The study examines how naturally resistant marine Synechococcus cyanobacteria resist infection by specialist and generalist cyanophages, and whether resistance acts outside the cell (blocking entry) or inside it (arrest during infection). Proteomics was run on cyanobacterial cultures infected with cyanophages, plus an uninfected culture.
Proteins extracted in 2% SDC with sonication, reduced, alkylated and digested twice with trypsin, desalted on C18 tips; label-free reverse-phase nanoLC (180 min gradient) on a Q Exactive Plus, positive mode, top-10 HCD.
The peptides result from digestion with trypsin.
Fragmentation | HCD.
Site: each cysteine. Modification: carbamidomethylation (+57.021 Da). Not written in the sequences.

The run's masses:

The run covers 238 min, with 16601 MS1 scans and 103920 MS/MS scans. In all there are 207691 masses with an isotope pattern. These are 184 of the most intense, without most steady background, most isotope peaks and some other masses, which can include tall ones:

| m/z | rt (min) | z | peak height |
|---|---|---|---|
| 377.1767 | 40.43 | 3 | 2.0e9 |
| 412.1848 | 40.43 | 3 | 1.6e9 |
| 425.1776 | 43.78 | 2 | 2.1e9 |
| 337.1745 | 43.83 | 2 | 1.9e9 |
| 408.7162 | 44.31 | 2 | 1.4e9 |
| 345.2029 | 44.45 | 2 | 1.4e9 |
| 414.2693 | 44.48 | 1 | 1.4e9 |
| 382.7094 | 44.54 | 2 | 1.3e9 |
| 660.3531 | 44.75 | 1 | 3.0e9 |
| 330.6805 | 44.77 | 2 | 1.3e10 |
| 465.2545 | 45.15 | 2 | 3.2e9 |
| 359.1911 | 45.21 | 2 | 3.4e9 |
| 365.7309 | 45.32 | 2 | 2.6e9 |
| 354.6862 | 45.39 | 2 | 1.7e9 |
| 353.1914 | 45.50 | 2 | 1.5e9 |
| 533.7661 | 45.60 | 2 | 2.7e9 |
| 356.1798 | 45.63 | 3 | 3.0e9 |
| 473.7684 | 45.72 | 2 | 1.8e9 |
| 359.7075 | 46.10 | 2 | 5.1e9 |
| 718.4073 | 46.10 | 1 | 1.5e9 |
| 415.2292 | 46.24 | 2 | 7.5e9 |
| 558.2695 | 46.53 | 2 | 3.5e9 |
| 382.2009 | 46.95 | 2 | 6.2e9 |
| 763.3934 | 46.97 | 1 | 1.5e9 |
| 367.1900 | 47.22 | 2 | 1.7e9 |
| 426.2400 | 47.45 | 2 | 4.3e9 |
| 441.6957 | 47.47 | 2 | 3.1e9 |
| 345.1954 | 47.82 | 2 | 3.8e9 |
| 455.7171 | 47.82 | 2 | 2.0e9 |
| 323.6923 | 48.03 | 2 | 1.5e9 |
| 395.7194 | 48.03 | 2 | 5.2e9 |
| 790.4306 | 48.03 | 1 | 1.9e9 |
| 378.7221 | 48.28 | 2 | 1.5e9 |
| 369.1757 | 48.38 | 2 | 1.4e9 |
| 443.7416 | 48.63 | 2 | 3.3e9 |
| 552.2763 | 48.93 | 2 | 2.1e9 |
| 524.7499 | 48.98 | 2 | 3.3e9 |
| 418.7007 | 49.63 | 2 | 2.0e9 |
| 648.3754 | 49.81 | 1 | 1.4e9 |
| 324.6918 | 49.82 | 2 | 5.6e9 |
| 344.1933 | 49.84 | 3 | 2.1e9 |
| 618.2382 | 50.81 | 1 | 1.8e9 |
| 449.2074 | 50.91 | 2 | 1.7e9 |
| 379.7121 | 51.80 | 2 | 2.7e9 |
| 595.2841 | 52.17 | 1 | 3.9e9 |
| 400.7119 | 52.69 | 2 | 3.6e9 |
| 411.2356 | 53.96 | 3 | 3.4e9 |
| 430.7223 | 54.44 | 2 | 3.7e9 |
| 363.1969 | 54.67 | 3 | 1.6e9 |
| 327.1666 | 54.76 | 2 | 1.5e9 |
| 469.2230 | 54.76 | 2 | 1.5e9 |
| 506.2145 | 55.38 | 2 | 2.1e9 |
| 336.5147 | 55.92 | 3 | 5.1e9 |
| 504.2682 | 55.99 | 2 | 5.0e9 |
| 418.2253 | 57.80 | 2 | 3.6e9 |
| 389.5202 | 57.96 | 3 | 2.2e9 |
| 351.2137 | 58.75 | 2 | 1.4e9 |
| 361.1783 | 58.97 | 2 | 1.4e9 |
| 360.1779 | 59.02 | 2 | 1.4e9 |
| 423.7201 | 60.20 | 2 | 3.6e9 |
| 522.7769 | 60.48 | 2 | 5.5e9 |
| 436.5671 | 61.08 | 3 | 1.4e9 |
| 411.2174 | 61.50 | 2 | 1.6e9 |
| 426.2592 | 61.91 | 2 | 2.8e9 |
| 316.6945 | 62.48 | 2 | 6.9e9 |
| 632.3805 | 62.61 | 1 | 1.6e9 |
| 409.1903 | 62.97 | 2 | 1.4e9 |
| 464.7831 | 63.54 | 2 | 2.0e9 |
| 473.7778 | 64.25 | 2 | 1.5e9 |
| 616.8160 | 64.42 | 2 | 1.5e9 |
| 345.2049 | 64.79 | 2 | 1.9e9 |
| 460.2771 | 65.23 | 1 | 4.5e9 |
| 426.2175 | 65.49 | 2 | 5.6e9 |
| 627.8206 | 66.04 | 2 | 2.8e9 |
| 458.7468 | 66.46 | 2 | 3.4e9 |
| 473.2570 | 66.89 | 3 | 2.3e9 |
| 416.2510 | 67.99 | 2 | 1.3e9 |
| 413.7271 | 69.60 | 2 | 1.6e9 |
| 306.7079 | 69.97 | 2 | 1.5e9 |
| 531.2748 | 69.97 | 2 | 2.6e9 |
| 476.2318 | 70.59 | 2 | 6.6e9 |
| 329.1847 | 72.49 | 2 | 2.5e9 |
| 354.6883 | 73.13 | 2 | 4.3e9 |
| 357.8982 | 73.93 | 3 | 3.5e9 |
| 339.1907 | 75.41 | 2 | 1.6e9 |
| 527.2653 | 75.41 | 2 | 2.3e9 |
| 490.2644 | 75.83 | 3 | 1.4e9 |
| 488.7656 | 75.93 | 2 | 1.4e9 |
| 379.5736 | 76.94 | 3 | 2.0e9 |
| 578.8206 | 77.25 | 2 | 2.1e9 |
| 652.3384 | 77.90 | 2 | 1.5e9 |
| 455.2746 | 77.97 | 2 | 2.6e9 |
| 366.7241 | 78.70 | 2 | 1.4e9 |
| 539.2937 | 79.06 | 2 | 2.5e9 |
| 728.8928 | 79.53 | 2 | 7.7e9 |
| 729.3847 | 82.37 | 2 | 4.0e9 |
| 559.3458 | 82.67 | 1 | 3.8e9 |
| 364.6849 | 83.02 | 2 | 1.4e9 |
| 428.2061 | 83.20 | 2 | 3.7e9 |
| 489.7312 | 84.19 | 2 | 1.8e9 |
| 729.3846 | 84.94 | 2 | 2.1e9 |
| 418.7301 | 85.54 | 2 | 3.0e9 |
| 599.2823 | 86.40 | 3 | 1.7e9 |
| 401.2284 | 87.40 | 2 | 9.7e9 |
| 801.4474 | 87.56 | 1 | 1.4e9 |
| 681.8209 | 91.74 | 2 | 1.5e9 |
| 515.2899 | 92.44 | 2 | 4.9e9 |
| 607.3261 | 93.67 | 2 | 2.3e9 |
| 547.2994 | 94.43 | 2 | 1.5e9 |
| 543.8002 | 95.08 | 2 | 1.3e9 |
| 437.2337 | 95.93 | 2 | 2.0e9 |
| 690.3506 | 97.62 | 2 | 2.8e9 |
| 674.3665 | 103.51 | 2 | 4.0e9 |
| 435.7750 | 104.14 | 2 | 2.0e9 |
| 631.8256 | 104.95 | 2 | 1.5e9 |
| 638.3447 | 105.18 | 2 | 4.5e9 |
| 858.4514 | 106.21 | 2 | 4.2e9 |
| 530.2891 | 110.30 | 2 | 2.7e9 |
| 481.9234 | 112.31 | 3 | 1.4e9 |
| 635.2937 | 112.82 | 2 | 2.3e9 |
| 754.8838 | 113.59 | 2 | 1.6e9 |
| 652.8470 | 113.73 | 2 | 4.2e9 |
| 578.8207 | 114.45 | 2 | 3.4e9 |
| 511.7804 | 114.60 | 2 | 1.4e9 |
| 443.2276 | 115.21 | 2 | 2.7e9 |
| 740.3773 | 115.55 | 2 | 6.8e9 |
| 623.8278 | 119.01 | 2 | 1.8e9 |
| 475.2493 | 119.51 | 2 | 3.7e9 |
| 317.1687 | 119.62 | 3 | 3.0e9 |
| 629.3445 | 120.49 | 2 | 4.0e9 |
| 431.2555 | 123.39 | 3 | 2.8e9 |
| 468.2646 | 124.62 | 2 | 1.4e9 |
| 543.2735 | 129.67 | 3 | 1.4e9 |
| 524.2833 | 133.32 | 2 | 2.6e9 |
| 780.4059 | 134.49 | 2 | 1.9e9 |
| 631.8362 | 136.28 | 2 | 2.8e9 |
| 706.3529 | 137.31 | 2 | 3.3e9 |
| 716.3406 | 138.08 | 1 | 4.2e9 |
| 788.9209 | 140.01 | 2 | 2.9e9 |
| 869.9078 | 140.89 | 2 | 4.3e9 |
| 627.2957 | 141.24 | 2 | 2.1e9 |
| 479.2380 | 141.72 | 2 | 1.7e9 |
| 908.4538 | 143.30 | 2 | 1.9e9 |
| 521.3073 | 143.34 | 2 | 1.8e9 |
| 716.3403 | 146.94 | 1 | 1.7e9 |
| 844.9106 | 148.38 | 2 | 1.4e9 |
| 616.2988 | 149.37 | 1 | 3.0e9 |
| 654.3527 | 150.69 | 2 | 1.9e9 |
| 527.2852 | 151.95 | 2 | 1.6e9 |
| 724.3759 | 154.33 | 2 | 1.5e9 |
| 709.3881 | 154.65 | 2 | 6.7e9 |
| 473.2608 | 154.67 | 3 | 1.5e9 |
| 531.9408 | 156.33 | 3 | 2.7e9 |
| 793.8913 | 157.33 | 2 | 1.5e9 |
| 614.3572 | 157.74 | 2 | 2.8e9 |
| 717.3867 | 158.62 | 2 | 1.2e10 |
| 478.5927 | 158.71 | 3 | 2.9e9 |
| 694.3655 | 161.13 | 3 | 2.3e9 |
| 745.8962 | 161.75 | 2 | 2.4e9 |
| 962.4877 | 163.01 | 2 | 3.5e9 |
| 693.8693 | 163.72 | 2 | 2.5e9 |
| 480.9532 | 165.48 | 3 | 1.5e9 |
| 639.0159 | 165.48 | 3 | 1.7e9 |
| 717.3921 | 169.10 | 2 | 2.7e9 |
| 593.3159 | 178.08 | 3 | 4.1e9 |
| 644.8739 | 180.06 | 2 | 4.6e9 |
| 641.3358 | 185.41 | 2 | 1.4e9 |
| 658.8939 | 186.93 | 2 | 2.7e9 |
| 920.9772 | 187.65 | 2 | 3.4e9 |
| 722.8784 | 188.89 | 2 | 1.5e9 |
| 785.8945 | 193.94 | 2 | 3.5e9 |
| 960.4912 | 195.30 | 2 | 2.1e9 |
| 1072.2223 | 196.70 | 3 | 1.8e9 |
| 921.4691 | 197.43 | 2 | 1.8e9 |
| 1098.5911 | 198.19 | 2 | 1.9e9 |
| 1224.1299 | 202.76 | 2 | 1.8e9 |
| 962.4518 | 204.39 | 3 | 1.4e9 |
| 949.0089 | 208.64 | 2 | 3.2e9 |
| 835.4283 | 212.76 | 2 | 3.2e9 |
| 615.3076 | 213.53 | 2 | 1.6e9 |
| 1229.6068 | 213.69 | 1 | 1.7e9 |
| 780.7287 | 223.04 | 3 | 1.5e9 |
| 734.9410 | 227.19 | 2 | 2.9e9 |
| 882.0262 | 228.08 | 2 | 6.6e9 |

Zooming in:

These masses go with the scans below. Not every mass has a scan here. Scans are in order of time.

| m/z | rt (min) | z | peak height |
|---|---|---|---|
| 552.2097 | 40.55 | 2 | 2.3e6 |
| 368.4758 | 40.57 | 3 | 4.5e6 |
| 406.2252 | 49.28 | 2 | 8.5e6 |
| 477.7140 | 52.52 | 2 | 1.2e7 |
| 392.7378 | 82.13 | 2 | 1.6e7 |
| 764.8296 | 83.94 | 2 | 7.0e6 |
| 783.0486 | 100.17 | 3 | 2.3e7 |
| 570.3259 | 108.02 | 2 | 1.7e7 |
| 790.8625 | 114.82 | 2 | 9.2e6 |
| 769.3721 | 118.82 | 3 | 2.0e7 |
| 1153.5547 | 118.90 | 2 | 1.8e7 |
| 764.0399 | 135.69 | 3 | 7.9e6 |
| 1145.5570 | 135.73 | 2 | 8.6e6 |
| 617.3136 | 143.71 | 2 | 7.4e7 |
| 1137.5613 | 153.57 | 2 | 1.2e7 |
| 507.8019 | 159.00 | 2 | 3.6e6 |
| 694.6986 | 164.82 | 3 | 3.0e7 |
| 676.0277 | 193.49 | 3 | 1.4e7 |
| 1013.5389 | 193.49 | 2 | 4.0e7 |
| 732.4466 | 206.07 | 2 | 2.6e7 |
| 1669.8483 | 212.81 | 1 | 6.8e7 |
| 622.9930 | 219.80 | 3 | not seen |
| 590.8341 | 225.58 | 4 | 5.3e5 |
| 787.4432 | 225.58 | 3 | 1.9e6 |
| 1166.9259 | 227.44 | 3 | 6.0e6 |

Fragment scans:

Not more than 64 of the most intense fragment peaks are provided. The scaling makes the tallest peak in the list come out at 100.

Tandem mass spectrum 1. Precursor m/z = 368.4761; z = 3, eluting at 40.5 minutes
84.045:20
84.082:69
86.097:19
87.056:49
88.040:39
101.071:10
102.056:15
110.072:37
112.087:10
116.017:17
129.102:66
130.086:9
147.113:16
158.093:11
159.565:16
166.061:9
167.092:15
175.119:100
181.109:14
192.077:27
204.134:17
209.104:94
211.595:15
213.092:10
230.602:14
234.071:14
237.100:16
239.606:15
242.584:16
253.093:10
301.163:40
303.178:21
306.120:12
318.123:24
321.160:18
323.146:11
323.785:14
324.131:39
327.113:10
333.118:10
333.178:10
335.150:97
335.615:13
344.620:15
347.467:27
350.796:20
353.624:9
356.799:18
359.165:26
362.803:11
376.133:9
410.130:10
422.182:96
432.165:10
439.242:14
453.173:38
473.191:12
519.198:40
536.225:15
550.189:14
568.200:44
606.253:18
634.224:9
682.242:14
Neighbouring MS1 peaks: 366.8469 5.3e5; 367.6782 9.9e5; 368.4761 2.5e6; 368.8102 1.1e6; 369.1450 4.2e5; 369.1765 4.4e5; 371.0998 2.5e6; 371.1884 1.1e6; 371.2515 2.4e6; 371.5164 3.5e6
Peak identities: y1 +R (175.12) | y2 +C (335.15) | y3 +S (422.18) | y3 2+ (211.60) | y4 +N (536.23) | b2 +AH (209.10) | b3 +D (324.13) | b4 +E (453.17) | b5 +D (568.20) | b6 +N (682.24) | y1-NH3 (158.09) | y2-NH3 (318.12) | y2-NH3 2+ (159.57) | y4-NH3 (519.20) | y5-NH3 (634.22) | b3-H2O (306.12) | b5-H2O (550.19) | b7-H2O 2+ (376.13) | a2 (181.11) | prec-NH3 3+ (362.80) | int(HD) (253.09) | E-H2O immonium (84.05) | N immonium (87.06) | D immonium (88.04) | E immonium (102.06) | H immonium (110.07) | R-NH3 immonium (112.09)
Leading candidate: AHDEDNSCR (confidence 99%)

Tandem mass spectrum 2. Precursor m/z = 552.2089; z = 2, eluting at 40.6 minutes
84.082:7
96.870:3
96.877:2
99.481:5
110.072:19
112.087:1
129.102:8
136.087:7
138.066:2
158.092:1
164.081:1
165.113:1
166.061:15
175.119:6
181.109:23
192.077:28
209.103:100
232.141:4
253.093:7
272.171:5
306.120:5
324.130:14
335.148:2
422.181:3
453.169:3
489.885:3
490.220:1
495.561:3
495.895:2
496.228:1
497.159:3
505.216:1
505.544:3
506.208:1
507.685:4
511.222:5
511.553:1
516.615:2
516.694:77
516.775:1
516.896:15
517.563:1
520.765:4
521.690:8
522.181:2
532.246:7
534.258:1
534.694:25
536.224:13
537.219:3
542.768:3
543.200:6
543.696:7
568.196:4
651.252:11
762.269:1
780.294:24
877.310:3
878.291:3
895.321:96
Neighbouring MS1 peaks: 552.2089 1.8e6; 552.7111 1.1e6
Same neutral mass as scan 1, in a different charge state and at about the same time. Shared peaks include that scan's b2, b3, b4, b5, y1, y2, y3 and y4.
Peak identities: y1 +R (175.12) | y2 +C (335.15) | y3 +S (422.18) | y4 +N (536.22) | y5 +D (651.25) | y6 +E (780.29) | y7 +D (895.32) | y8 2+ +H (516.69) | b2 +AH (209.10) | b3 +D (324.13) | b4 +E (453.17) | b5 +D (568.20) | y1-NH3 (158.09) | y7-H2O (877.31) | y7-NH3 (878.29) | y8-H2O 2+ (507.69) | b3-H2O (306.12) | a2 (181.11) | prec-NH3 2+ (543.70) | int(HD) (253.09) | int(HDED) (497.16) | H immonium (110.07) | R-NH3 immonium (112.09)
Leading candidate: AHDEDNSCR (confidence 90%)

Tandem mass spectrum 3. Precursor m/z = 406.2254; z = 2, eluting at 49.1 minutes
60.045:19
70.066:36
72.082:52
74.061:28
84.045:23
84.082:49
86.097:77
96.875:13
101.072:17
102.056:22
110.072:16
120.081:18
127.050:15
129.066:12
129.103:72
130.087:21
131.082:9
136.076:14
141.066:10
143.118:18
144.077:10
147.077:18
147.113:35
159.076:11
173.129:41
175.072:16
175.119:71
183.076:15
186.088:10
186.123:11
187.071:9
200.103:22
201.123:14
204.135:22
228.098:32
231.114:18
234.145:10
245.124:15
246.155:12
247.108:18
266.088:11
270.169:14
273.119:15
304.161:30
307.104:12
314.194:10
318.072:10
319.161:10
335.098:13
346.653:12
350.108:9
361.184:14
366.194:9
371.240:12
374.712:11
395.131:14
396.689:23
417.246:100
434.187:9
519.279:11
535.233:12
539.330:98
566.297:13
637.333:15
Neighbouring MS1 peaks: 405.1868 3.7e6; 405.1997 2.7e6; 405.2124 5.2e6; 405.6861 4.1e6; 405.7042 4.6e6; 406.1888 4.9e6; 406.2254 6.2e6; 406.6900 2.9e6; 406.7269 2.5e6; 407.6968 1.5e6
Peak identities: no assignments
Leading candidate: no reliable match

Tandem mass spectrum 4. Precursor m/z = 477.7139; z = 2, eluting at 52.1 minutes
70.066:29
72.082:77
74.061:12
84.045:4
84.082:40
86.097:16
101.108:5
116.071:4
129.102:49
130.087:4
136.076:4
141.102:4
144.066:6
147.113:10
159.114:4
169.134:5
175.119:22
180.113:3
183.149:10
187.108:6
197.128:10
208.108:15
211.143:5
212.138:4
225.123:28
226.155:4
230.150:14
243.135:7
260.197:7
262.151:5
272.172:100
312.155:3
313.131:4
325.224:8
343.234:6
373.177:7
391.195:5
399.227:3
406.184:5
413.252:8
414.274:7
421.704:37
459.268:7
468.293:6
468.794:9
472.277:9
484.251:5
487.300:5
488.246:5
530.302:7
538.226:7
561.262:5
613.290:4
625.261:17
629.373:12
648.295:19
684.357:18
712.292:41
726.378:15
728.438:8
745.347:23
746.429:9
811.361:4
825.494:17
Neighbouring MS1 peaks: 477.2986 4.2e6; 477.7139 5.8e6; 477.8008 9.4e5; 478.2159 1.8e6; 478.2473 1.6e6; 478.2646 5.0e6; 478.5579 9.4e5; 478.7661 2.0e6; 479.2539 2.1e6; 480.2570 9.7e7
Peak identities: y1 +R (175.12) | y2 +S (262.15) | y3 +E (391.20) | y4 +M[Oxidation] (538.23) | y5 +S (625.26) | y5 2+ (313.13) | y6 +S (712.29) | y7 +V (811.36) | y7 2+ (406.18) | b1 +[Acetyl]-T (144.07) | b2 +V (243.14) | y5-CH4SO (561.26) | y6-CH4SO (648.30) | b2-H2O (225.12) | b3-H2O (312.16) | a1 (116.07) | V immonium (72.08) | T immonium (74.06) | E-H2O immonium (84.05)
Leading candidate: [Acetyl]-TVSSM[Oxidation]ESR (confidence 99%)
Likely co-fragmented peptide: TKLEPDPR, 2+, precursor 478.26. Ions: b2 (230.15) | y2 (272.17) | b3 (343.23) | b4 (472.28) | y4 (484.25) | y5 (613.29) | b6 (684.36) | y6 (726.38)

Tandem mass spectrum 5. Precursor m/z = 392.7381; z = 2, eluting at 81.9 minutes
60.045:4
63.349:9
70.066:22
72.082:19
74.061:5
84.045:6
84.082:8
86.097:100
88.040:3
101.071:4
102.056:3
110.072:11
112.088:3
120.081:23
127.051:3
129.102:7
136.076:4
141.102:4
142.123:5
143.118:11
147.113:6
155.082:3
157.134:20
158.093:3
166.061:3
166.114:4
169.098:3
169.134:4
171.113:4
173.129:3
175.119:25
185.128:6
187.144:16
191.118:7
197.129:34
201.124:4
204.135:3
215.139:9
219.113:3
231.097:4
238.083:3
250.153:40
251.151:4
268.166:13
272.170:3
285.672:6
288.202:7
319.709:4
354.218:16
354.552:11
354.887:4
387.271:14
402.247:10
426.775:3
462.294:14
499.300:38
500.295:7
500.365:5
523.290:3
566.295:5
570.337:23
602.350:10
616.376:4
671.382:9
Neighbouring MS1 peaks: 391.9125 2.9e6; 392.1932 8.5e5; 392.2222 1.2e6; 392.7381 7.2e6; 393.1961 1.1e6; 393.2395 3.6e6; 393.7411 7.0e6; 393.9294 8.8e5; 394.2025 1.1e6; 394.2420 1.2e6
Peak identities: y1 +R (175.12) | y4 +GIG (402.25) | y5 +P (499.30) | y5 2+ (250.15) | y6 +A (570.34) | y6 2+ (285.67) | y7 +T (671.38) | b2 +LT (215.14) | y1-NH3 (158.09) | b2-H2O (197.13) | b3-H2O (268.17) | a2 (187.14) | int(AP-CO) (141.10) | int(GI-CO) (143.12) | int(PG) (155.08) | int(AP) (169.10) | int(GI) (171.11) | P immonium (70.07) | T immonium (74.06) | L/I immonium (86.10) | R-NH3 immonium (112.09)
Leading candidate: LTAPGIGR (confidence 98%)

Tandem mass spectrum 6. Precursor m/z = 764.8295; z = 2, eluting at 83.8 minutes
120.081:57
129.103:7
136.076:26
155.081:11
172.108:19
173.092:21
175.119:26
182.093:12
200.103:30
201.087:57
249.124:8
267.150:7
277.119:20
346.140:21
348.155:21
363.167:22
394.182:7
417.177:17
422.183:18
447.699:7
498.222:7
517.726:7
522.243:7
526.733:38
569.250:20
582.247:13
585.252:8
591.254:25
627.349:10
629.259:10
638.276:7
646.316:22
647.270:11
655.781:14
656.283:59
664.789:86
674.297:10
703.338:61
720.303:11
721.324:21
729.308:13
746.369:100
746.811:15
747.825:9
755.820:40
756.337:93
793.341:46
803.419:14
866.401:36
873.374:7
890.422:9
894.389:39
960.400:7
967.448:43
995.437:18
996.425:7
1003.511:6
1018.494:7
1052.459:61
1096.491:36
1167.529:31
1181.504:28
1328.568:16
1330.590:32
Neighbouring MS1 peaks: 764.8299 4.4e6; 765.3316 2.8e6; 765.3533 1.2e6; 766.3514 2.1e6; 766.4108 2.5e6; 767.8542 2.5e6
Peak identities: y1 +R (175.12) | y3 +SC (422.18) | y4 +F (569.25) | y5 +S (656.28) | y6 +H (793.34) | y7 +T (894.39) | y7 2+ (447.70) | y8 +T (995.44) | y8 2+ (498.22) | y9 +G (1052.46) | y9 2+ (526.73) | y10 +E (1181.50) | y10 2+ (591.25) | y11 +F (1328.57) | y11 2+ (664.79) | y12 2+ +E (729.31) | b2 +AE (201.09) | b3 +F (348.16) | b8 (873.37) | b9 +S (960.40) | y5-H2O (638.28) | y9-H2O 2+ (517.73) | y10-H2O 2+ (582.25) | y11-H2O 2+ (655.78) | y12-H2O 2+ (720.30) | a2 (173.09) | prec-H2O 2+ (755.82) | int(EF-CO) (249.12) | int(EF) (277.12) | F immonium (120.08)
Leading candidate: AEFEGTTHSFSCR (confidence 99%)
Likely co-fragmented peptide: QAYAETYGPTTGDR, 2+, precursor 765.35. Ions: b2 (200.10) | b3 (363.17) | y6 (646.32) | y7 (703.34) | y8 (866.40) | y9 (967.45) | y10 (1096.49) | y11 (1167.53) | y12 (1330.59)

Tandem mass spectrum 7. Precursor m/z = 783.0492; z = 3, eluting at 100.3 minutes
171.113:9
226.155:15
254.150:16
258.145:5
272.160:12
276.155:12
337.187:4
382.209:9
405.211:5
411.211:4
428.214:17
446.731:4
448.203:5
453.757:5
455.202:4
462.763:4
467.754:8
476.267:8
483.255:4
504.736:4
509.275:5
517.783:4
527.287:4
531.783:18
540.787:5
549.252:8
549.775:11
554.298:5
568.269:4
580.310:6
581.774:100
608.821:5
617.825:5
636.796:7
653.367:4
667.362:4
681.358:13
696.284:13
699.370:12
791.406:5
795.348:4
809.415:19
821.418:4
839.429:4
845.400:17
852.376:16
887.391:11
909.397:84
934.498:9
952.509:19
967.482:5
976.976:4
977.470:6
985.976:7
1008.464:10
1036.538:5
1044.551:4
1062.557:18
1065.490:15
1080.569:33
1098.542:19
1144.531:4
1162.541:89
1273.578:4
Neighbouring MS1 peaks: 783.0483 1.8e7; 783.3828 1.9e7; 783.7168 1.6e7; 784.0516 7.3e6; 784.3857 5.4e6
Peak identities: no assignments
Leading candidate: unassigned

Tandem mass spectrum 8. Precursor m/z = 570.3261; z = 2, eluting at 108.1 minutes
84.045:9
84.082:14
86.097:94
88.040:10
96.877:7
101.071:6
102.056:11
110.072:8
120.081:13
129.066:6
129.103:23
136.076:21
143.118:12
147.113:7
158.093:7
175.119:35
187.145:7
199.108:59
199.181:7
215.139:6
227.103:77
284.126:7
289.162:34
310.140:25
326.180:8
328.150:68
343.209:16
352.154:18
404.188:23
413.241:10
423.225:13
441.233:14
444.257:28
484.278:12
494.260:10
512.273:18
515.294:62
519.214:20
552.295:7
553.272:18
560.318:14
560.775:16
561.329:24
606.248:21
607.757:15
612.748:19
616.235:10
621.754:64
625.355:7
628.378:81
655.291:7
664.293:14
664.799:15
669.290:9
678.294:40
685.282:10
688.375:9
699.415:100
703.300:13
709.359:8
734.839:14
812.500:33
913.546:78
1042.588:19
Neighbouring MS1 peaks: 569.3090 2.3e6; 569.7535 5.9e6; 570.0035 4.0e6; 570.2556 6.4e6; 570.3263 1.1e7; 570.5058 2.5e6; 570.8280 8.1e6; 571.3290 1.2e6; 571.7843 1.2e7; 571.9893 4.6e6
Peak identities: y1 +R (175.12) | y3 +PA (343.21) | y4 +T (444.26) | y5 +A (515.29) | y6 +L (628.38) | y7 +A (699.42) | y8 +L (812.50) | y9 +T (913.55) | y10 +E (1042.59) | b2 +PE (227.10) | b3 +T (328.15) | b4 +L (441.23) | b5 +A (512.27) | b6 +L (625.36) | y1-NH3 (158.09) | y3-NH3 (326.18) | b3-H2O (310.14) | b4-H2O (423.23) | b5-H2O (494.26) | a2 (199.11) | a4 (413.24) | a5 (484.28) | int(TL-CO) (187.15) | int(TL) (215.14) | E-H2O immonium (84.05) | L/I immonium (86.10) | E immonium (102.06)
Leading candidate: PETLALATPAR (confidence 99%)

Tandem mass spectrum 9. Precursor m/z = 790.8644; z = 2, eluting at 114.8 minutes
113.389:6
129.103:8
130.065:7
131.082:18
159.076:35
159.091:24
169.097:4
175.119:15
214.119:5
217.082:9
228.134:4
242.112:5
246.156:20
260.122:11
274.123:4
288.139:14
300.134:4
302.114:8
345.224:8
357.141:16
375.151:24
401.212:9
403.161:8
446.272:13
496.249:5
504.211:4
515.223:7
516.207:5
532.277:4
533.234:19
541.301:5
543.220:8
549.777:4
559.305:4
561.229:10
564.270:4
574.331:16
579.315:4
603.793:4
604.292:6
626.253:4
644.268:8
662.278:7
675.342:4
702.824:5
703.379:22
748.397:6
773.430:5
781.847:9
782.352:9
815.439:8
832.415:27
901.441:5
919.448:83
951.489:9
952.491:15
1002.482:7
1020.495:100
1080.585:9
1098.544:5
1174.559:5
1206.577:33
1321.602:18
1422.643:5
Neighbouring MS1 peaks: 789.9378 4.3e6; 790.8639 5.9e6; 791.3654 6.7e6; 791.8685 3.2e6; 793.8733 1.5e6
Peak identities: y1 +R (175.12) | y2 +A (246.16) | y3 +V (345.22) | y4 +T (446.27) | y5 +Q (574.33) | y6 +E (703.38) | y7 +E (832.42) | y8 +S (919.45) | y9 +T (1020.50) | y10 +W (1206.58) | y10 2+ (603.79) | y11 +D (1321.60) | y12 +T (1422.64) | b2 +SA (159.08) | b3 +T (260.12) | b4 +D (375.15) | b5 +W (561.23) | b6 +T (662.28) | y8-H2O (901.44) | y9-H2O (1002.48) | y12-H2O 2+ (702.82) | b3-H2O (242.11) | b4-H2O (357.14) | b5-H2O (543.22) | b6-H2O (644.27) | a2 (131.08) | a5 (533.23) | prec-NH3 2+ (782.35) | int(TD) (217.08) | int(DW) (302.11) | int(TDW) (403.16) | int(TDWT) (504.21) | W immonium (159.09) | y10 2+ isotope (604.29)
Leading candidate: SATDWTSEEQTVAR (confidence 99%)

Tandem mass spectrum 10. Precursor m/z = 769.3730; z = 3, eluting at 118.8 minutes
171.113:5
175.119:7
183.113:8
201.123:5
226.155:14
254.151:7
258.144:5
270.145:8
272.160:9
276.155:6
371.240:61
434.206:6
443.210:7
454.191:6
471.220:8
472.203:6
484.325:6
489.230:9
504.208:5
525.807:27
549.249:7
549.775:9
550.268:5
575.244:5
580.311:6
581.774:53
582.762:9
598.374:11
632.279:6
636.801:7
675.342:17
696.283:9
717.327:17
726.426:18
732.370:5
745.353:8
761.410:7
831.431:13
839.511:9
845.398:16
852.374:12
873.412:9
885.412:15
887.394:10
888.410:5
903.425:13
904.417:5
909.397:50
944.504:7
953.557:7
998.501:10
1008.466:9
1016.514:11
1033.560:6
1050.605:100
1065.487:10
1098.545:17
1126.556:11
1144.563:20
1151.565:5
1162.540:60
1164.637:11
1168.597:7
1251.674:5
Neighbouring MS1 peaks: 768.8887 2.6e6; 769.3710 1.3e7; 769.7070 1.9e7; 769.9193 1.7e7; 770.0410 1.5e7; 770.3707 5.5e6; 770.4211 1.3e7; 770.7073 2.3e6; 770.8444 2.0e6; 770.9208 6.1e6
Peak identities: y2 +EK (276.16) | y5 +TGD (549.25) | y6 +M[Oxidation] (696.28) | y8 +GV (852.37) | y9 +G (909.40) | y10 +V (1008.47) | y11 +G (1065.49) | y12 +P (1162.54) | y12 2+ (581.77) | b2 +LG (171.11) | b3 +T (272.16) | b8 (745.35) | b10 +TG (903.43) | b11 +I (1016.51) | b12 +Q (1144.56) | y2-H2O (258.14) | y9-CH4SO (845.40) | y12-CH4SO (1098.55) | y12-CH4SO 2+ (549.78) | y13-H2O 2+ (636.80) | b3-H2O (254.15) | b7-H2O (580.31) | b10-H2O (885.41) | b11-H2O (998.50) | b12-H2O (1126.56)
Leading candidate: LGTPSAAM[Oxidation]TGIQPGVGGVM[Oxidation]TGDEK (confidence 99%)
Likely co-fragmented peptide: LSSSNPNLQNIPVR, 2+, precursor 769.92. Ions: y1 (175.12) | b2 (201.12) | y3 (371.24) | y4 (484.33) | b5 (489.23) | y6 (726.43) | y7 (839.51) | y8 (953.56) | y9 (1050.61) | b11 (1168.60) | y11 (1251.67)

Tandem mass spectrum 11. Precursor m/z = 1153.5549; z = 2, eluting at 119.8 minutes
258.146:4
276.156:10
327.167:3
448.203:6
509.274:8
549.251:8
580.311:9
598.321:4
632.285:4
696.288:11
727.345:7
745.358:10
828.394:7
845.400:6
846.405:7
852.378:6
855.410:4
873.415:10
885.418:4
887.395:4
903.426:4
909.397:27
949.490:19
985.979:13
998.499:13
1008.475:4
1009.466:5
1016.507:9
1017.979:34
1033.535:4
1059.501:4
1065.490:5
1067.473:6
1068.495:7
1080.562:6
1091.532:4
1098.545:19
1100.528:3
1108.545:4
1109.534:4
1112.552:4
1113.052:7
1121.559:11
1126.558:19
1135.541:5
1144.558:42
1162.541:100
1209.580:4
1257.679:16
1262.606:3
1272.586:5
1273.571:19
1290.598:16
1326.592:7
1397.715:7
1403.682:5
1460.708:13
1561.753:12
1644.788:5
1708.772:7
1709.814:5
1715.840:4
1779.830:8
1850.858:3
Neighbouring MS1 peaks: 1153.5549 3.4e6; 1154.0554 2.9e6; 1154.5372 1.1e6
Same neutral mass as scan 10, at another charge. The peaks in common include scan 10's y2, y5, y6, y8, y9, y10, y11 and y12.
Peak identities: y2 +EK (276.16) | y4 +GD (448.20) | y5 +T (549.25) | y6 +M[Oxidation] (696.29) | y8 +GV (852.38) | y9 +G (909.40) | y10 +V (1008.48) | y11 +G (1065.49) | y12 +P (1162.54) | y13 +Q (1290.60) | y14 +I (1403.68) | y15 +G (1460.71) | y16 +T (1561.75) | y17 +M[Oxidation] (1708.77) | y18 +A (1779.83) | y19 +A (1850.86) | y21 2+ +PS (1017.98) | y22 2+ +T (1068.50) | b7 (598.32) | b8 +M[Oxidation] (745.36) | b9 +T (846.41) | b10 +G (903.43) | b11 +I (1016.51) | b12 +Q (1144.56) | b15 +PGV (1397.72) | y2-H2O (258.15) | y6-CH4SO (632.29) | y9-CH4SO (845.40) | y12-CH4SO (1098.55) | y13-H2O (1272.59) | y13-NH3 (1273.57) | y17-CH4SO (1644.79) | y21-CH4SO 2+ (985.98) | y21-NH3 2+ (1009.47) | y22-H2O 2+ (1059.50) | b6-H2O (509.27) | b7-H2O (580.31) | b8-H2O (727.35) | b9-H2O (828.39) | b10-H2O (885.42) | b11-H2O (998.50) | b12-CH4SO (1080.56) | b12-H2O (1126.56) | prec-CH4SO 2+ (1121.56) | int(PSAA) (327.17)
Leading candidate: LGTPSAAM[Oxidation]TGIQPGVGGVM[Oxidation]TGDEK (confidence 99%)

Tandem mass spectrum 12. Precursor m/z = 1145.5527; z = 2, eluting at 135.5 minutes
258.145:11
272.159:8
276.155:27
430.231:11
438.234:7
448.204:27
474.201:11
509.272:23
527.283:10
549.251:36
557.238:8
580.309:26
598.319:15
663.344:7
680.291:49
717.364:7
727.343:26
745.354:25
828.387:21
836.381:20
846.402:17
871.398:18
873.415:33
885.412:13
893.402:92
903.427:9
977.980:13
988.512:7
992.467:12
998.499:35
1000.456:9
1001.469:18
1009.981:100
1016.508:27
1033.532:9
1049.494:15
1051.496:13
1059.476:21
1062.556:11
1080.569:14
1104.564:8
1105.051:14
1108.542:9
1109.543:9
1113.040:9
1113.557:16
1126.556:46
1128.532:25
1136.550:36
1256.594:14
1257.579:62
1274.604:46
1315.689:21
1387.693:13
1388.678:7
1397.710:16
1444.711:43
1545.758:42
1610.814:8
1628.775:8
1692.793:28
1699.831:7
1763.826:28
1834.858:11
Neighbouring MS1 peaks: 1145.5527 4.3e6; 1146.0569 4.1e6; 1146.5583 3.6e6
Against scan 11, the neutral mass is about 16.00 Da lighter. Shared peaks include scan 11's b8, b9, b10, b11, b15, y2, y4 and y5. Shifted by that mass: that scan's y6 to 680.29, y8 to 836.38, y9 to 893.40, y10 to 992.47, y11 to 1049.49.
Peak identities: y2 +EK (276.16) | y4 +GD (448.20) | y5 +T (549.25) | y6 +M (680.29) | y8 +GV (836.38) | y9 +G (893.40) | y10 +V (992.47) | y11 +G (1049.49) | y13 +QP (1274.60) | y14 +I (1387.69) | y15 +G (1444.71) | y16 +T (1545.76) | y17 +M[Oxidation] (1692.79) | y18 +A (1763.83) | y19 +A (1834.86) | y21 2+ +PS (1009.98) | b3 +LGT (272.16) | b6 +PSA (527.28) | b7 +A (598.32) | b8 +M[Oxidation] (745.35) | b9 +T (846.40) | b10 +G (903.43) | b11 +I (1016.51) | b15 (1397.71) | b18 +GGV (1610.81) | y2-H2O (258.15) | y12-H2O (1128.53) | y13-H2O (1256.59) | y13-NH3 (1257.58) | y18-CH4SO (1699.83) | y18-H2O 2+ (873.42) | y21-CH4SO 2+ (977.98) | y21-NH3 2+ (1001.47) | y22-H2O 2+ (1051.50) | b5-H2O (438.23) | b6-H2O (509.27) | b7-H2O (580.31) | b8-H2O (727.34) | b9-H2O (828.39) | b10-H2O (885.41) | b11-H2O (998.50) | b12-CH4SO (1080.57) | b12-H2O (1126.56) | a8 (717.36) | a11 (988.51) | prec-CH4SO 2+ (1113.56) | prec-H2O 2+ (1136.55) | int(PSAAM[Oxidation]) (474.20)
Leading candidate: LGTPSAAM[Oxidation]TGIQPGVGGVMTGDEK (confidence 99%)

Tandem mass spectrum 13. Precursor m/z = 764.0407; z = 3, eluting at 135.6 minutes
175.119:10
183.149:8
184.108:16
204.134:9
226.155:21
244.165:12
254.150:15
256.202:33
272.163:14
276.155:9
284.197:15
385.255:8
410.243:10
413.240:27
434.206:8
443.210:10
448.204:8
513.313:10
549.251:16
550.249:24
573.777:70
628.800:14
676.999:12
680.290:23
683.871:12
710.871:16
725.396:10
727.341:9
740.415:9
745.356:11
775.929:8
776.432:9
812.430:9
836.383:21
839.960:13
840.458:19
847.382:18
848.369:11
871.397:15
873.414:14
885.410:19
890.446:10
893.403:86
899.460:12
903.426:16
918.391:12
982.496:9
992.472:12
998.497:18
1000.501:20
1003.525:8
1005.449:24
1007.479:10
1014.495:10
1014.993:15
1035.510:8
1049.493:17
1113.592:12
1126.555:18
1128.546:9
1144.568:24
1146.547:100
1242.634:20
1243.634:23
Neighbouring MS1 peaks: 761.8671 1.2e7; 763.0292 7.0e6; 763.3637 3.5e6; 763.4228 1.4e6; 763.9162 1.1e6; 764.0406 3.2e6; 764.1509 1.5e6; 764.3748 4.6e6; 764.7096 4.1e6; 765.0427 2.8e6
Same neutral mass as scan 12, in a different charge state and at about the same time. The peaks in common include that scan's y2, y4, y5, y6, y8, y9, y10 and y11.
Peak identities: y2 +EK (276.16) | y4 +GD (448.20) | y5 +T (549.25) | y6 +M (680.29) | y8 +GV (836.38) | y9 +G (893.40) | y10 +V (992.47) | y11 +G (1049.49) | y12 +P (1146.55) | y12 2+ (573.78) | b3 +LGT (272.16) | b8 (745.36) | b10 +TG (903.43) | b12 +IQ (1144.57) | y12-H2O (1128.55) | y13-H2O 2+ (628.80) | y18-H2O 2+ (873.41) | b3-H2O (254.15) | b8-H2O (727.34) | b10-H2O (885.41) | b11-H2O (998.50) | b12-H2O (1126.56) | a3 (244.17)
Leading candidate: LGTPSAAM[Oxidation]TGIQPGVGGVMTGDEK (confidence 99%)

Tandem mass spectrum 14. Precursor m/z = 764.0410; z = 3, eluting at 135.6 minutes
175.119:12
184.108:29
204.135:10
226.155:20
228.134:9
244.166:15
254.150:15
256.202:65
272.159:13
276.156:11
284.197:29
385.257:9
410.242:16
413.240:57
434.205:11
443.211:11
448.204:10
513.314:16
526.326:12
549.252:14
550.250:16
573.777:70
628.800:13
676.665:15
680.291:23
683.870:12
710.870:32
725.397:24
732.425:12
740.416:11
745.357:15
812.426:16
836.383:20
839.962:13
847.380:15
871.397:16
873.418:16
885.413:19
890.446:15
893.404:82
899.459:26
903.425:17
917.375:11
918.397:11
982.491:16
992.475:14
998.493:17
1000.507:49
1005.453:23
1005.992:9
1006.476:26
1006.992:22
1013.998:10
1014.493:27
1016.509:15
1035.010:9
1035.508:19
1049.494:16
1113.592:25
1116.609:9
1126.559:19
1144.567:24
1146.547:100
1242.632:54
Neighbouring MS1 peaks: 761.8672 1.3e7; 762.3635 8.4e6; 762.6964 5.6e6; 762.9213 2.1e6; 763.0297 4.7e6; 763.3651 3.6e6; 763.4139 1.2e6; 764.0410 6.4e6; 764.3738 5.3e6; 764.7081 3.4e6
The same precursor as scan 13 and at about the same time. Recurring here: scan 13's y5, y6, y8, y9, y10, y11, y12 and y12 2+.
Peak identities: y2 +EK (276.16) | y4 +GD (448.20) | y5 +T (549.25) | y6 +M (680.29) | y8 +GV (836.38) | y9 +G (893.40) | y10 +V (992.48) | y11 +G (1049.49) | y12 +P (1146.55) | y12 2+ (573.78) | b3 +LGT (272.16) | b8 (745.36) | b10 +TG (903.43) | b11 +I (1016.51) | b12 +Q (1144.57) | y13-H2O 2+ (628.80) | y18-H2O 2+ (873.42) | b3-H2O (254.15) | b10-H2O (885.41) | b11-H2O (998.49) | b12-H2O (1126.56) | a3 (244.17)
Leading candidate: LGTPSAAM[Oxidation]TGIQPGVGGVMTGDEK (confidence 99%)

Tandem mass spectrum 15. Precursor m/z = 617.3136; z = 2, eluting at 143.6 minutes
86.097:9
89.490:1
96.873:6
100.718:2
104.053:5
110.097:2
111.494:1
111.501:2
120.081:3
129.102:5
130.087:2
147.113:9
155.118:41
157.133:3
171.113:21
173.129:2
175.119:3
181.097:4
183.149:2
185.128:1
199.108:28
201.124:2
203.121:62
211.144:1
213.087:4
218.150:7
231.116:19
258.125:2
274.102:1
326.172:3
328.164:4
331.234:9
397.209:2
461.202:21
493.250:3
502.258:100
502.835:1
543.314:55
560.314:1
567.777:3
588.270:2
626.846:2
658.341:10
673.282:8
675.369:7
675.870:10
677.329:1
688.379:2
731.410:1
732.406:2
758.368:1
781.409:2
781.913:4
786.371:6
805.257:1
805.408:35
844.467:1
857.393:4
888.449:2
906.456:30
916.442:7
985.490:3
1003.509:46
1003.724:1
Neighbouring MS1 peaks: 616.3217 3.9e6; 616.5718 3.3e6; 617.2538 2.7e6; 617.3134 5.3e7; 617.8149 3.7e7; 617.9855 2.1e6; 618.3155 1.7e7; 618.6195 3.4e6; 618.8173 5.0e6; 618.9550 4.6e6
Peak identities: y1 +K (147.11) | y2 +A (218.15) | y3 +I (331.23) | y5 +PD (543.31) | y6 +D (658.34) | y7 +F (805.41) | y8 +T (906.46) | y9 +P (1003.51) | y9 2+ (502.26) | y10 2+ +M (567.78) | b2 +VM (231.12) | y1-H2O (129.10) | y1-NH3 (130.09) | y2-NH3 (201.12) | y8-H2O (888.45) | y9-H2O (985.49) | y9-H2O 2+ (493.25) | a2 (203.12) | int(IA-CO) (157.13) | int(PT-CO) (171.11) | int(PT-H2O) (181.10) | int(IA) (185.13) | int(PT) (199.11) | int(DP) (213.09) | int(PDI) (326.17) | int(PDIA) (397.21) | int(PTFD) (461.20) | int(PTFDPD) (673.28) | L/I immonium (86.10) | M immonium (104.05) | F immonium (120.08)
Leading candidate: VMPTFDPDIAK (confidence 99%)

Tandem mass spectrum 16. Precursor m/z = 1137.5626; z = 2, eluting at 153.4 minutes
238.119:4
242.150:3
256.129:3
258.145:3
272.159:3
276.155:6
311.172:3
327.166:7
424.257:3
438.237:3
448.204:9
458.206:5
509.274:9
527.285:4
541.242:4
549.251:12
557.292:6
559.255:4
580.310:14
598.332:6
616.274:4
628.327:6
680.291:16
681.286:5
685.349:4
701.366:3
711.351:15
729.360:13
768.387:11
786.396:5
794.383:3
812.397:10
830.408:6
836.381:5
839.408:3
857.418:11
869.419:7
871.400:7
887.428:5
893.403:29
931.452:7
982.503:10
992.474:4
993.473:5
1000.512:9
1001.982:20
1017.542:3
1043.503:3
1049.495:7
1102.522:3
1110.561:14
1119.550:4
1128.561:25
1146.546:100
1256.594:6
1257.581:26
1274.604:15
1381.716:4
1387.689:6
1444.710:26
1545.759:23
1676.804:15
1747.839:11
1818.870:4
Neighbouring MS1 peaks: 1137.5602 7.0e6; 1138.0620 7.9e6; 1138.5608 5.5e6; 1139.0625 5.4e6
Against scan 12, the neutral mass is about 15.98 Da lighter. Recurring here: scan 12's y8, y9, y10, y11, y13, y14, y15 and y16. Moved by the same mass: that scan's b8 to 729.36, b9 to 830.41, b10 to 887.43, b11 to 1000.51, b15 to 1381.72.
Peak identities: y2 +EK (276.16) | y4 +GD (448.20) | y5 +T (549.25) | y6 +M (680.29) | y8 +GV (836.38) | y9 +G (893.40) | y10 +V (992.47) | y11 +G (1049.50) | y12 +P (1146.55) | y13 +Q (1274.60) | y14 +I (1387.69) | y15 +G (1444.71) | y16 +T (1545.76) | y17 +M (1676.80) | y18 +A (1747.84) | y19 +A (1818.87) | y21 2+ +PS (1001.98) | b3 +LGT (272.16) | b6 +PSA (527.29) | b8 +AM (729.36) | b9 +T (830.41) | b10 +G (887.43) | b11 +I (1000.51) | b12 +Q (1128.56) | b15 +PGV (1381.72) | y2-H2O (258.15) | y13-H2O (1256.59) | y13-NH3 (1257.58) | y14-H2O 2+ (685.35) | y21-NH3 2+ (993.47) | y22-H2O 2+ (1043.50) | b5-H2O (438.24) | b6-H2O (509.27) | b7-H2O (580.31) | b8-H2O (711.35) | b9-H2O (812.40) | b10-H2O (869.42) | b11-H2O (982.50) | b12-H2O (1110.56) | a8 (701.37) | int(GTP-H2O) (238.12) | int(IQ) (242.15) | int(GTP) (256.13) | int(PGVG) (311.17) | int(PSAA) (327.17) | int(PSAAM) (458.21) | int(PSAAMT) (559.26)
Leading candidate: LGTPSAAMTGIQPGVGGVMTGDEK (confidence 99%)

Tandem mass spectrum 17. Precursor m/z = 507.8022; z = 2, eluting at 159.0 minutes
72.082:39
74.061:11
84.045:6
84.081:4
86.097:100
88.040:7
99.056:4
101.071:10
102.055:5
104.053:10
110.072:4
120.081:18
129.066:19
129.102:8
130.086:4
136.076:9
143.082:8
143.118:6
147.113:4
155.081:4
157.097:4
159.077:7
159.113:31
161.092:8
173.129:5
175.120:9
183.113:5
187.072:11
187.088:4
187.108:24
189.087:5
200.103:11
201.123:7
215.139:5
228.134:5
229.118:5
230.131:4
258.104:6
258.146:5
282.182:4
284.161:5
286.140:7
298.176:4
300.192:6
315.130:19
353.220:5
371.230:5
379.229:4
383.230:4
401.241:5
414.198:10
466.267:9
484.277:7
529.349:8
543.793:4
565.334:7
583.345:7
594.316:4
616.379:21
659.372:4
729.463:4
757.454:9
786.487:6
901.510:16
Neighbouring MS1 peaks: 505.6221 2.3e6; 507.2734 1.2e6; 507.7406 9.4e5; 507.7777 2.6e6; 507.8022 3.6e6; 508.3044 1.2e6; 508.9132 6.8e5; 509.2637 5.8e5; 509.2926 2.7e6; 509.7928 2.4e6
Peak identities: y1 +R (175.12) | y5 (529.35) | y6 +S (616.38) | y7 +L (729.46) | y8 +G (786.49) | y9 +N[Deamidated] (901.51) | b2 +LN[Deamidated] (229.12) | b3 +G (286.14) | a2 (201.12) | a3 (258.15) | int(LSGL) (371.23) | L/I immonium (86.10)
Leading candidate: LN[Deamidated]GLSGLLAR (confidence 99%)

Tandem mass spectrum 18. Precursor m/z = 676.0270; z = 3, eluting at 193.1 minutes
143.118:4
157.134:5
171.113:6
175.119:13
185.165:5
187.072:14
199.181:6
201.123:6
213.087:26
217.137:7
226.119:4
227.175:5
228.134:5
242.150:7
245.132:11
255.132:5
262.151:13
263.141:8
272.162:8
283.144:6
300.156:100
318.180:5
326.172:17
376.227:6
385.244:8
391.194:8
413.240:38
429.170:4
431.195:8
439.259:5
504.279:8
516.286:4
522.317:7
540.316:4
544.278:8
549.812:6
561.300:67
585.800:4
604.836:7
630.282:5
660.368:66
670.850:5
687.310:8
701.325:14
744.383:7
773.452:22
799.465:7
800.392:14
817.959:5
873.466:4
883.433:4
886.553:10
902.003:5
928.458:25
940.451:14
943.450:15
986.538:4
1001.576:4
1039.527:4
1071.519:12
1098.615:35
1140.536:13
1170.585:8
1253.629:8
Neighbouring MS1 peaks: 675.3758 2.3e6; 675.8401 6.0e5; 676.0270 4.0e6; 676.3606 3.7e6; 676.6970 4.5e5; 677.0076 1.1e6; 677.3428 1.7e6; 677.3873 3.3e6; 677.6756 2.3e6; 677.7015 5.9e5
Peak identities: y1 +R (175.12) | y2 +S (262.15) | y3 +E (391.19) | y4 +I (504.28) | y5 +G (561.30) | y6 +V (660.37) | y7 +I (773.45) | y10 +PDL (1098.62) | y10 2+ (549.81) | b2 +LG (171.11) | b3 +A (242.15) | b7 (701.33) | b8 +V (800.39) | b9 +Q (928.46) | b11 +PD (1140.54) | b12 +L (1253.63) | y5-NH3 (544.28) | y11-H2O 2+ (604.84) | a2 (143.12) | int(DA) (187.07) | int(LI-CO) (199.18) | int(PD) (213.09) | int(QP) (226.12) | int(LI) (227.18) | int(VQ) (228.13) | int(GIE) (300.16) | int(PDL) (326.17) | int(PDLI) (439.26)
Leading candidate: LGAICDAVQPDLIVGIESR (confidence 99%)

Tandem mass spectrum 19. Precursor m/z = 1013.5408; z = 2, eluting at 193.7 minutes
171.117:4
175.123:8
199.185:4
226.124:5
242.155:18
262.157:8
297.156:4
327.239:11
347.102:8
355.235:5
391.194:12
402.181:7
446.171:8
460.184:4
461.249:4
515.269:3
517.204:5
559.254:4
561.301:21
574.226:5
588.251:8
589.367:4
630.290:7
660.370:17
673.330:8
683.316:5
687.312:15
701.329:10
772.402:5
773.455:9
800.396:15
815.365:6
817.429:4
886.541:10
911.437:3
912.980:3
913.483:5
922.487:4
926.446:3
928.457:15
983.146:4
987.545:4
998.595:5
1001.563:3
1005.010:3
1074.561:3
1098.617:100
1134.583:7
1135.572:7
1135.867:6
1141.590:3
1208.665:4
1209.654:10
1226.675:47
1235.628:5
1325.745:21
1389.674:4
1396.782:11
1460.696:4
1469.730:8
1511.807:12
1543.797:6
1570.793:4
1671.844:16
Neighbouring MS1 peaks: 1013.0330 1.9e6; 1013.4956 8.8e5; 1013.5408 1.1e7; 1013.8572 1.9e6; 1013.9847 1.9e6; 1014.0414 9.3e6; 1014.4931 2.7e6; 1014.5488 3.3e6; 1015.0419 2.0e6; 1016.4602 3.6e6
The same neutral mass as scan 18, in a different charge state. The peaks in common include that scan's b7, b8, b9, y3, y5, y6, y7 and y10.
Peak identities: y3 +ESR (391.19) | y5 +GI (561.30) | y6 +V (660.37) | y7 +I (773.46) | y8 +L (886.54) | y9 +D (1001.56) | y10 +P (1098.62) | y11 +Q (1226.68) | y12 +V (1325.75) | y13 +A (1396.78) | y14 +D (1511.81) | y15 +C (1671.84) | b4 (355.24) | b5 +C (515.27) | b6 +D (630.29) | b7 +A (701.33) | b8 +V (800.40) | b9 +Q (928.46) | y11-H2O (1208.67) | y11-NH3 (1209.65) | b7-H2O (683.32) | b9-NH3 (911.44) | a4 (327.24) | a7 (673.33) | a8 (772.40) | int(CDA) (347.10) | int(GAIC) (402.18) | int(CDAV) (446.17) | int(AICD) (460.18)
Leading candidate: LGAICDAVQPDLIVGIESR (confidence 99%)

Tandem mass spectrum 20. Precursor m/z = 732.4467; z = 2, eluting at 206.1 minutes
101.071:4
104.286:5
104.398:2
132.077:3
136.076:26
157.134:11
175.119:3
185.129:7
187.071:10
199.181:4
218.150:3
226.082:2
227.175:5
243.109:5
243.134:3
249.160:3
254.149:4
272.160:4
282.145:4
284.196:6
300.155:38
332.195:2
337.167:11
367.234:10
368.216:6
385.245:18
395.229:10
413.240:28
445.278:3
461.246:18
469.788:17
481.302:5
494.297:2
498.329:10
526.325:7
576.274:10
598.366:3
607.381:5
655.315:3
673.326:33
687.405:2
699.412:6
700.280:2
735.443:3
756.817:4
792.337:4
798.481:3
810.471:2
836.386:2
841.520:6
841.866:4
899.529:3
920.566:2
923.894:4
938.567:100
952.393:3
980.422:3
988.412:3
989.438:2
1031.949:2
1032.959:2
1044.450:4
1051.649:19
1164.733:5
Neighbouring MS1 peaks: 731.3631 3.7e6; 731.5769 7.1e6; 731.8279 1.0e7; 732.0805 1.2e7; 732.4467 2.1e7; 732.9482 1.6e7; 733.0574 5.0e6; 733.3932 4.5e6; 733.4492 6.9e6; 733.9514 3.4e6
Peak identities: y4 (332.20) | y5 +I (445.28) | y9 (841.52) | y10 +P (938.57) | y10 2+ (469.79) | y11 +L (1051.65) | y12 +I (1164.73) | b2 +EG (187.07) | b3 +L (300.16) | b4 +I (413.24) | b5 +L (526.33) | y10-H2O (920.57) | b3-H2O (282.15) | b4-H2O (395.23) | a3 (272.16) | a4 (385.25) | a5 (498.33) | int(LI-CO) (199.18) | int(LI) (227.18) | int(GLI) (284.20) | int(PPLSV) (494.30) | int(PPLSVI) (607.38)
Leading candidate: EGLILPPLSVIGAGK (confidence 99%)

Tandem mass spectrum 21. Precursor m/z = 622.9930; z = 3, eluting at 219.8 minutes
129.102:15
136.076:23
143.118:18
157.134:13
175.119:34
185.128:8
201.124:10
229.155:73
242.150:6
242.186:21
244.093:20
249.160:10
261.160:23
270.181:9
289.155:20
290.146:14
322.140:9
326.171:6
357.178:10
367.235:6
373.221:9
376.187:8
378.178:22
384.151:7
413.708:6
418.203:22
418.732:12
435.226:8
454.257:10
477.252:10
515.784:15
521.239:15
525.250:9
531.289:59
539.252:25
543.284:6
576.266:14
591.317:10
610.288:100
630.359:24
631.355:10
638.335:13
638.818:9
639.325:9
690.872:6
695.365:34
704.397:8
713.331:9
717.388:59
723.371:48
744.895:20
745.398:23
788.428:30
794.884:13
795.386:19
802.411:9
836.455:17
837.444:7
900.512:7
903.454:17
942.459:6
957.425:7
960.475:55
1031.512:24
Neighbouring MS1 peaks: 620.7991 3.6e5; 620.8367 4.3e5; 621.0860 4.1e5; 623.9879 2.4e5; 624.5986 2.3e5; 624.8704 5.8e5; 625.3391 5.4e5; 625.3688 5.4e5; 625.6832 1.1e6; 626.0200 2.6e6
Peak identities: y1 +R (175.12) | y2 +D (290.15) | y3 +Q (418.20) | y4 +L (531.29) | y5 +V (630.36) | y6 +S (717.39) | y7 +A (788.43) | y8 +D (903.45) | y9 +G (960.48) | y10 +A (1031.51) | b2 +[Delta:H(2)C(2)]-YV (289.16) | b3 +S (376.19) | b4 +Y (539.25) | b5 +A (610.29) | b6 +L (723.37) | b7 +L (836.46) | y9-H2O (942.46) | b4-H2O (521.24) | a2 (261.16) | int(AL-CO) (157.13) | int(AL) (185.13) | int(LQ) (242.15) | int(QD) (244.09) | int(SYA) (322.14) | int(LQD) (357.18) | int(SYAL) (435.23) | Y immonium (136.08)
Leading candidate: [Delta:H(2)C(2)]-YVSYALLAGDASVLQDR (confidence 85%)

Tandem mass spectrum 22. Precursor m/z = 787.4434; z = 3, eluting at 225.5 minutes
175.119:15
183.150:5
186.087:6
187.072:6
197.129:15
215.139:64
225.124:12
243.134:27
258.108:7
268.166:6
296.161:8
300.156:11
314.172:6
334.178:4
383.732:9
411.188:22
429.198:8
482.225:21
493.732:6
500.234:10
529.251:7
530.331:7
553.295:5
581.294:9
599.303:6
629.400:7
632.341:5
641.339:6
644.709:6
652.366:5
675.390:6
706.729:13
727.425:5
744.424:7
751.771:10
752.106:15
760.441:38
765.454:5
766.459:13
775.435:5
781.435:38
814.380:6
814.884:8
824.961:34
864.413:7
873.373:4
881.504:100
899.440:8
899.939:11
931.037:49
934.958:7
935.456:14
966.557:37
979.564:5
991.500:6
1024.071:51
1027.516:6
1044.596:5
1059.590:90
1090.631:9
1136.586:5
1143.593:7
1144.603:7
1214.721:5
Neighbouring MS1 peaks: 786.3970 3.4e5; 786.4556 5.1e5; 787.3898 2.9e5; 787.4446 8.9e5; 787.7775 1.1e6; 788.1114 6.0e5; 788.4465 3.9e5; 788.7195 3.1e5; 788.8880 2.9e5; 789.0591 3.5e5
Peak identities: y1 +R (175.12) | y4 +LLE (530.33) | y5 +V (629.40) | y6 +H (766.46) | y6 2+ (383.73) | y11 2+ (675.39) | y13 2+ +GL (760.44) | y14 2+ +E (824.96) | y15 2+ +L (881.50) | y16 2+ +V (931.04) | y17 2+ +A (966.56) | y18 2+ +D (1024.07) | y19 2+ +A (1059.59) | y19 3+ (706.73) | y20 3+ +L (744.42) | b2 +EL (243.13) | b3 +A (314.17) | b4 +D (429.20) | b5 +A (500.23) | b6 +V (599.30) | b2-H2O (225.12) | b3-H2O (296.16) | b4-H2O (411.19) | b5-H2O (482.23) | b6-H2O (581.29) | a2 (215.14) | prec-H2O 3+ (781.44) | int(QG) (186.09) | int(AD) (187.07) | int(EQ) (258.11) | int(LAD) (300.16)
Leading candidate: ELADAVLEGLREQGIHVLLER (confidence 90%)

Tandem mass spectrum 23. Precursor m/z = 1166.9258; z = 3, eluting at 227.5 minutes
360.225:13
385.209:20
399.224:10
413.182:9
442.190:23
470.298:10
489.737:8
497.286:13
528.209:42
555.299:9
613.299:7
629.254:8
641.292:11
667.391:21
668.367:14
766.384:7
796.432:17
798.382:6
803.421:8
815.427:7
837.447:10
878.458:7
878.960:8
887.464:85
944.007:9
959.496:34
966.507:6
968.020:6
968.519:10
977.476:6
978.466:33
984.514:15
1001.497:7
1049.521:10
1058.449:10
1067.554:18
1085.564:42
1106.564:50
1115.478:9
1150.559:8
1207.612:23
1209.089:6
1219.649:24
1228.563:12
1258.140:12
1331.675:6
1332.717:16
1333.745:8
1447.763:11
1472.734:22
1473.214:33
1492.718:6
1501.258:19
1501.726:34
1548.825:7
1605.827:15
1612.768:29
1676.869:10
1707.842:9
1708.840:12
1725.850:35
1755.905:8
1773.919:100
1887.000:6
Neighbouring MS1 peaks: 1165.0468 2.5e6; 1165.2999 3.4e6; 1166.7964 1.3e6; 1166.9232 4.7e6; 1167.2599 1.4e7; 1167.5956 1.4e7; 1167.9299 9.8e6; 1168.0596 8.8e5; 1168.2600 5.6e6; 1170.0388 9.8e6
Peak identities: y4 (360.23) | y5 +H (497.29) | y7 +GL (667.39) | y8 +E (796.43) | y9 +Y (959.50) | y10 +F (1106.56) | y11 +L (1219.65) | y13 +DL (1447.76) | y15 +GT (1605.83) | y15 2+ (803.42) | y16 +A (1676.87) | y17 +P (1773.92) | y17 2+ (887.46) | y18 +I (1887.00) | y18 2+ (944.01) | y22 2+ (1207.61) | y23 2+ +T (1258.14) | y24 2+ +F (1331.68) | y27 2+ +PGQ (1472.73) | b4 (385.21) | b9 (837.45) | b10 +F (984.51) | b11 +T (1085.56) | b15 (1612.77) | b16 +I (1725.85) | y17-H2O (1755.91) | y17-H2O 2+ (878.46) | y21-NH3 2+ (1150.56) | y28-NH3 2+ (1492.72) | b10-H2O (966.51) | b11-H2O (1067.55) | b16-H2O (1707.84) | b16-NH3 (1708.84) | int(PWE) (413.18) | int(PWED) (528.21) | int(PWEDI) (641.29) | y17-H2O 2+ isotope (878.96)
Leading candidate: LGVDLGPGQFTPWEDIPAGTDLLFYEGLHGGVK (confidence 99%)

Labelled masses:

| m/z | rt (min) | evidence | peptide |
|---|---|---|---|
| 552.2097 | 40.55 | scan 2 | AHDEDNSCR |
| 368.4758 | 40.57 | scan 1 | AHDEDNSCR |
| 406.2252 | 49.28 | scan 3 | not assigned |
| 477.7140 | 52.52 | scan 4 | [Acetyl]-TVSSM[Oxidation]ESR |
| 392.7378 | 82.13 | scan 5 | LTAPGIGR |
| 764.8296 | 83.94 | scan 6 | AEFEGTTHSFSCR |
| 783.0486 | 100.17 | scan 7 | not assigned |
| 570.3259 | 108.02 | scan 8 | PETLALATPAR |
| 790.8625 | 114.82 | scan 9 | SATDWTSEEQTVAR |
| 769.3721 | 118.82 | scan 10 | LGTPSAAM[Oxidation]TGIQPGVGGVM[Oxidation]TGDEK |
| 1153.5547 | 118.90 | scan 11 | LGTPSAAM[Oxidation]TGIQPGVGGVM[Oxidation]TGDEK |
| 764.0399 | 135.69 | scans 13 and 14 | LGTPSAAM[Oxidation]TGIQPGVGGVMTGDEK |
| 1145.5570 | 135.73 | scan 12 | LGTPSAAM[Oxidation]TGIQPGVGGVMTGDEK |
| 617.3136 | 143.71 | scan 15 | VMPTFDPDIAK |
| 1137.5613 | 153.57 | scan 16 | LGTPSAAMTGIQPGVGGVMTGDEK |
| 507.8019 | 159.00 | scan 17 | LN[Deamidated]GLSGLLAR |
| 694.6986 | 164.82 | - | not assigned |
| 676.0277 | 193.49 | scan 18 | LGAICDAVQPDLIVGIESR |
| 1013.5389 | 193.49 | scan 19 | LGAICDAVQPDLIVGIESR |
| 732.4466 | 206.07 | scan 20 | EGLILPPLSVIGAGK |
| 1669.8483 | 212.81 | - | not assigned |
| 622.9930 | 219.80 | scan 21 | [Delta:H(2)C(2)]-YVSYALLAGDASVLQDR |
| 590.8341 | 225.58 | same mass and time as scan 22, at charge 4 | ELADAVLEGLREQGIHVLLER |
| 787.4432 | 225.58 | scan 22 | ELADAVLEGLREQGIHVLLER |
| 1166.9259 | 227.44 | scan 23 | LGVDLGPGQFTPWEDIPAGTDLLFYEGLHGGVK |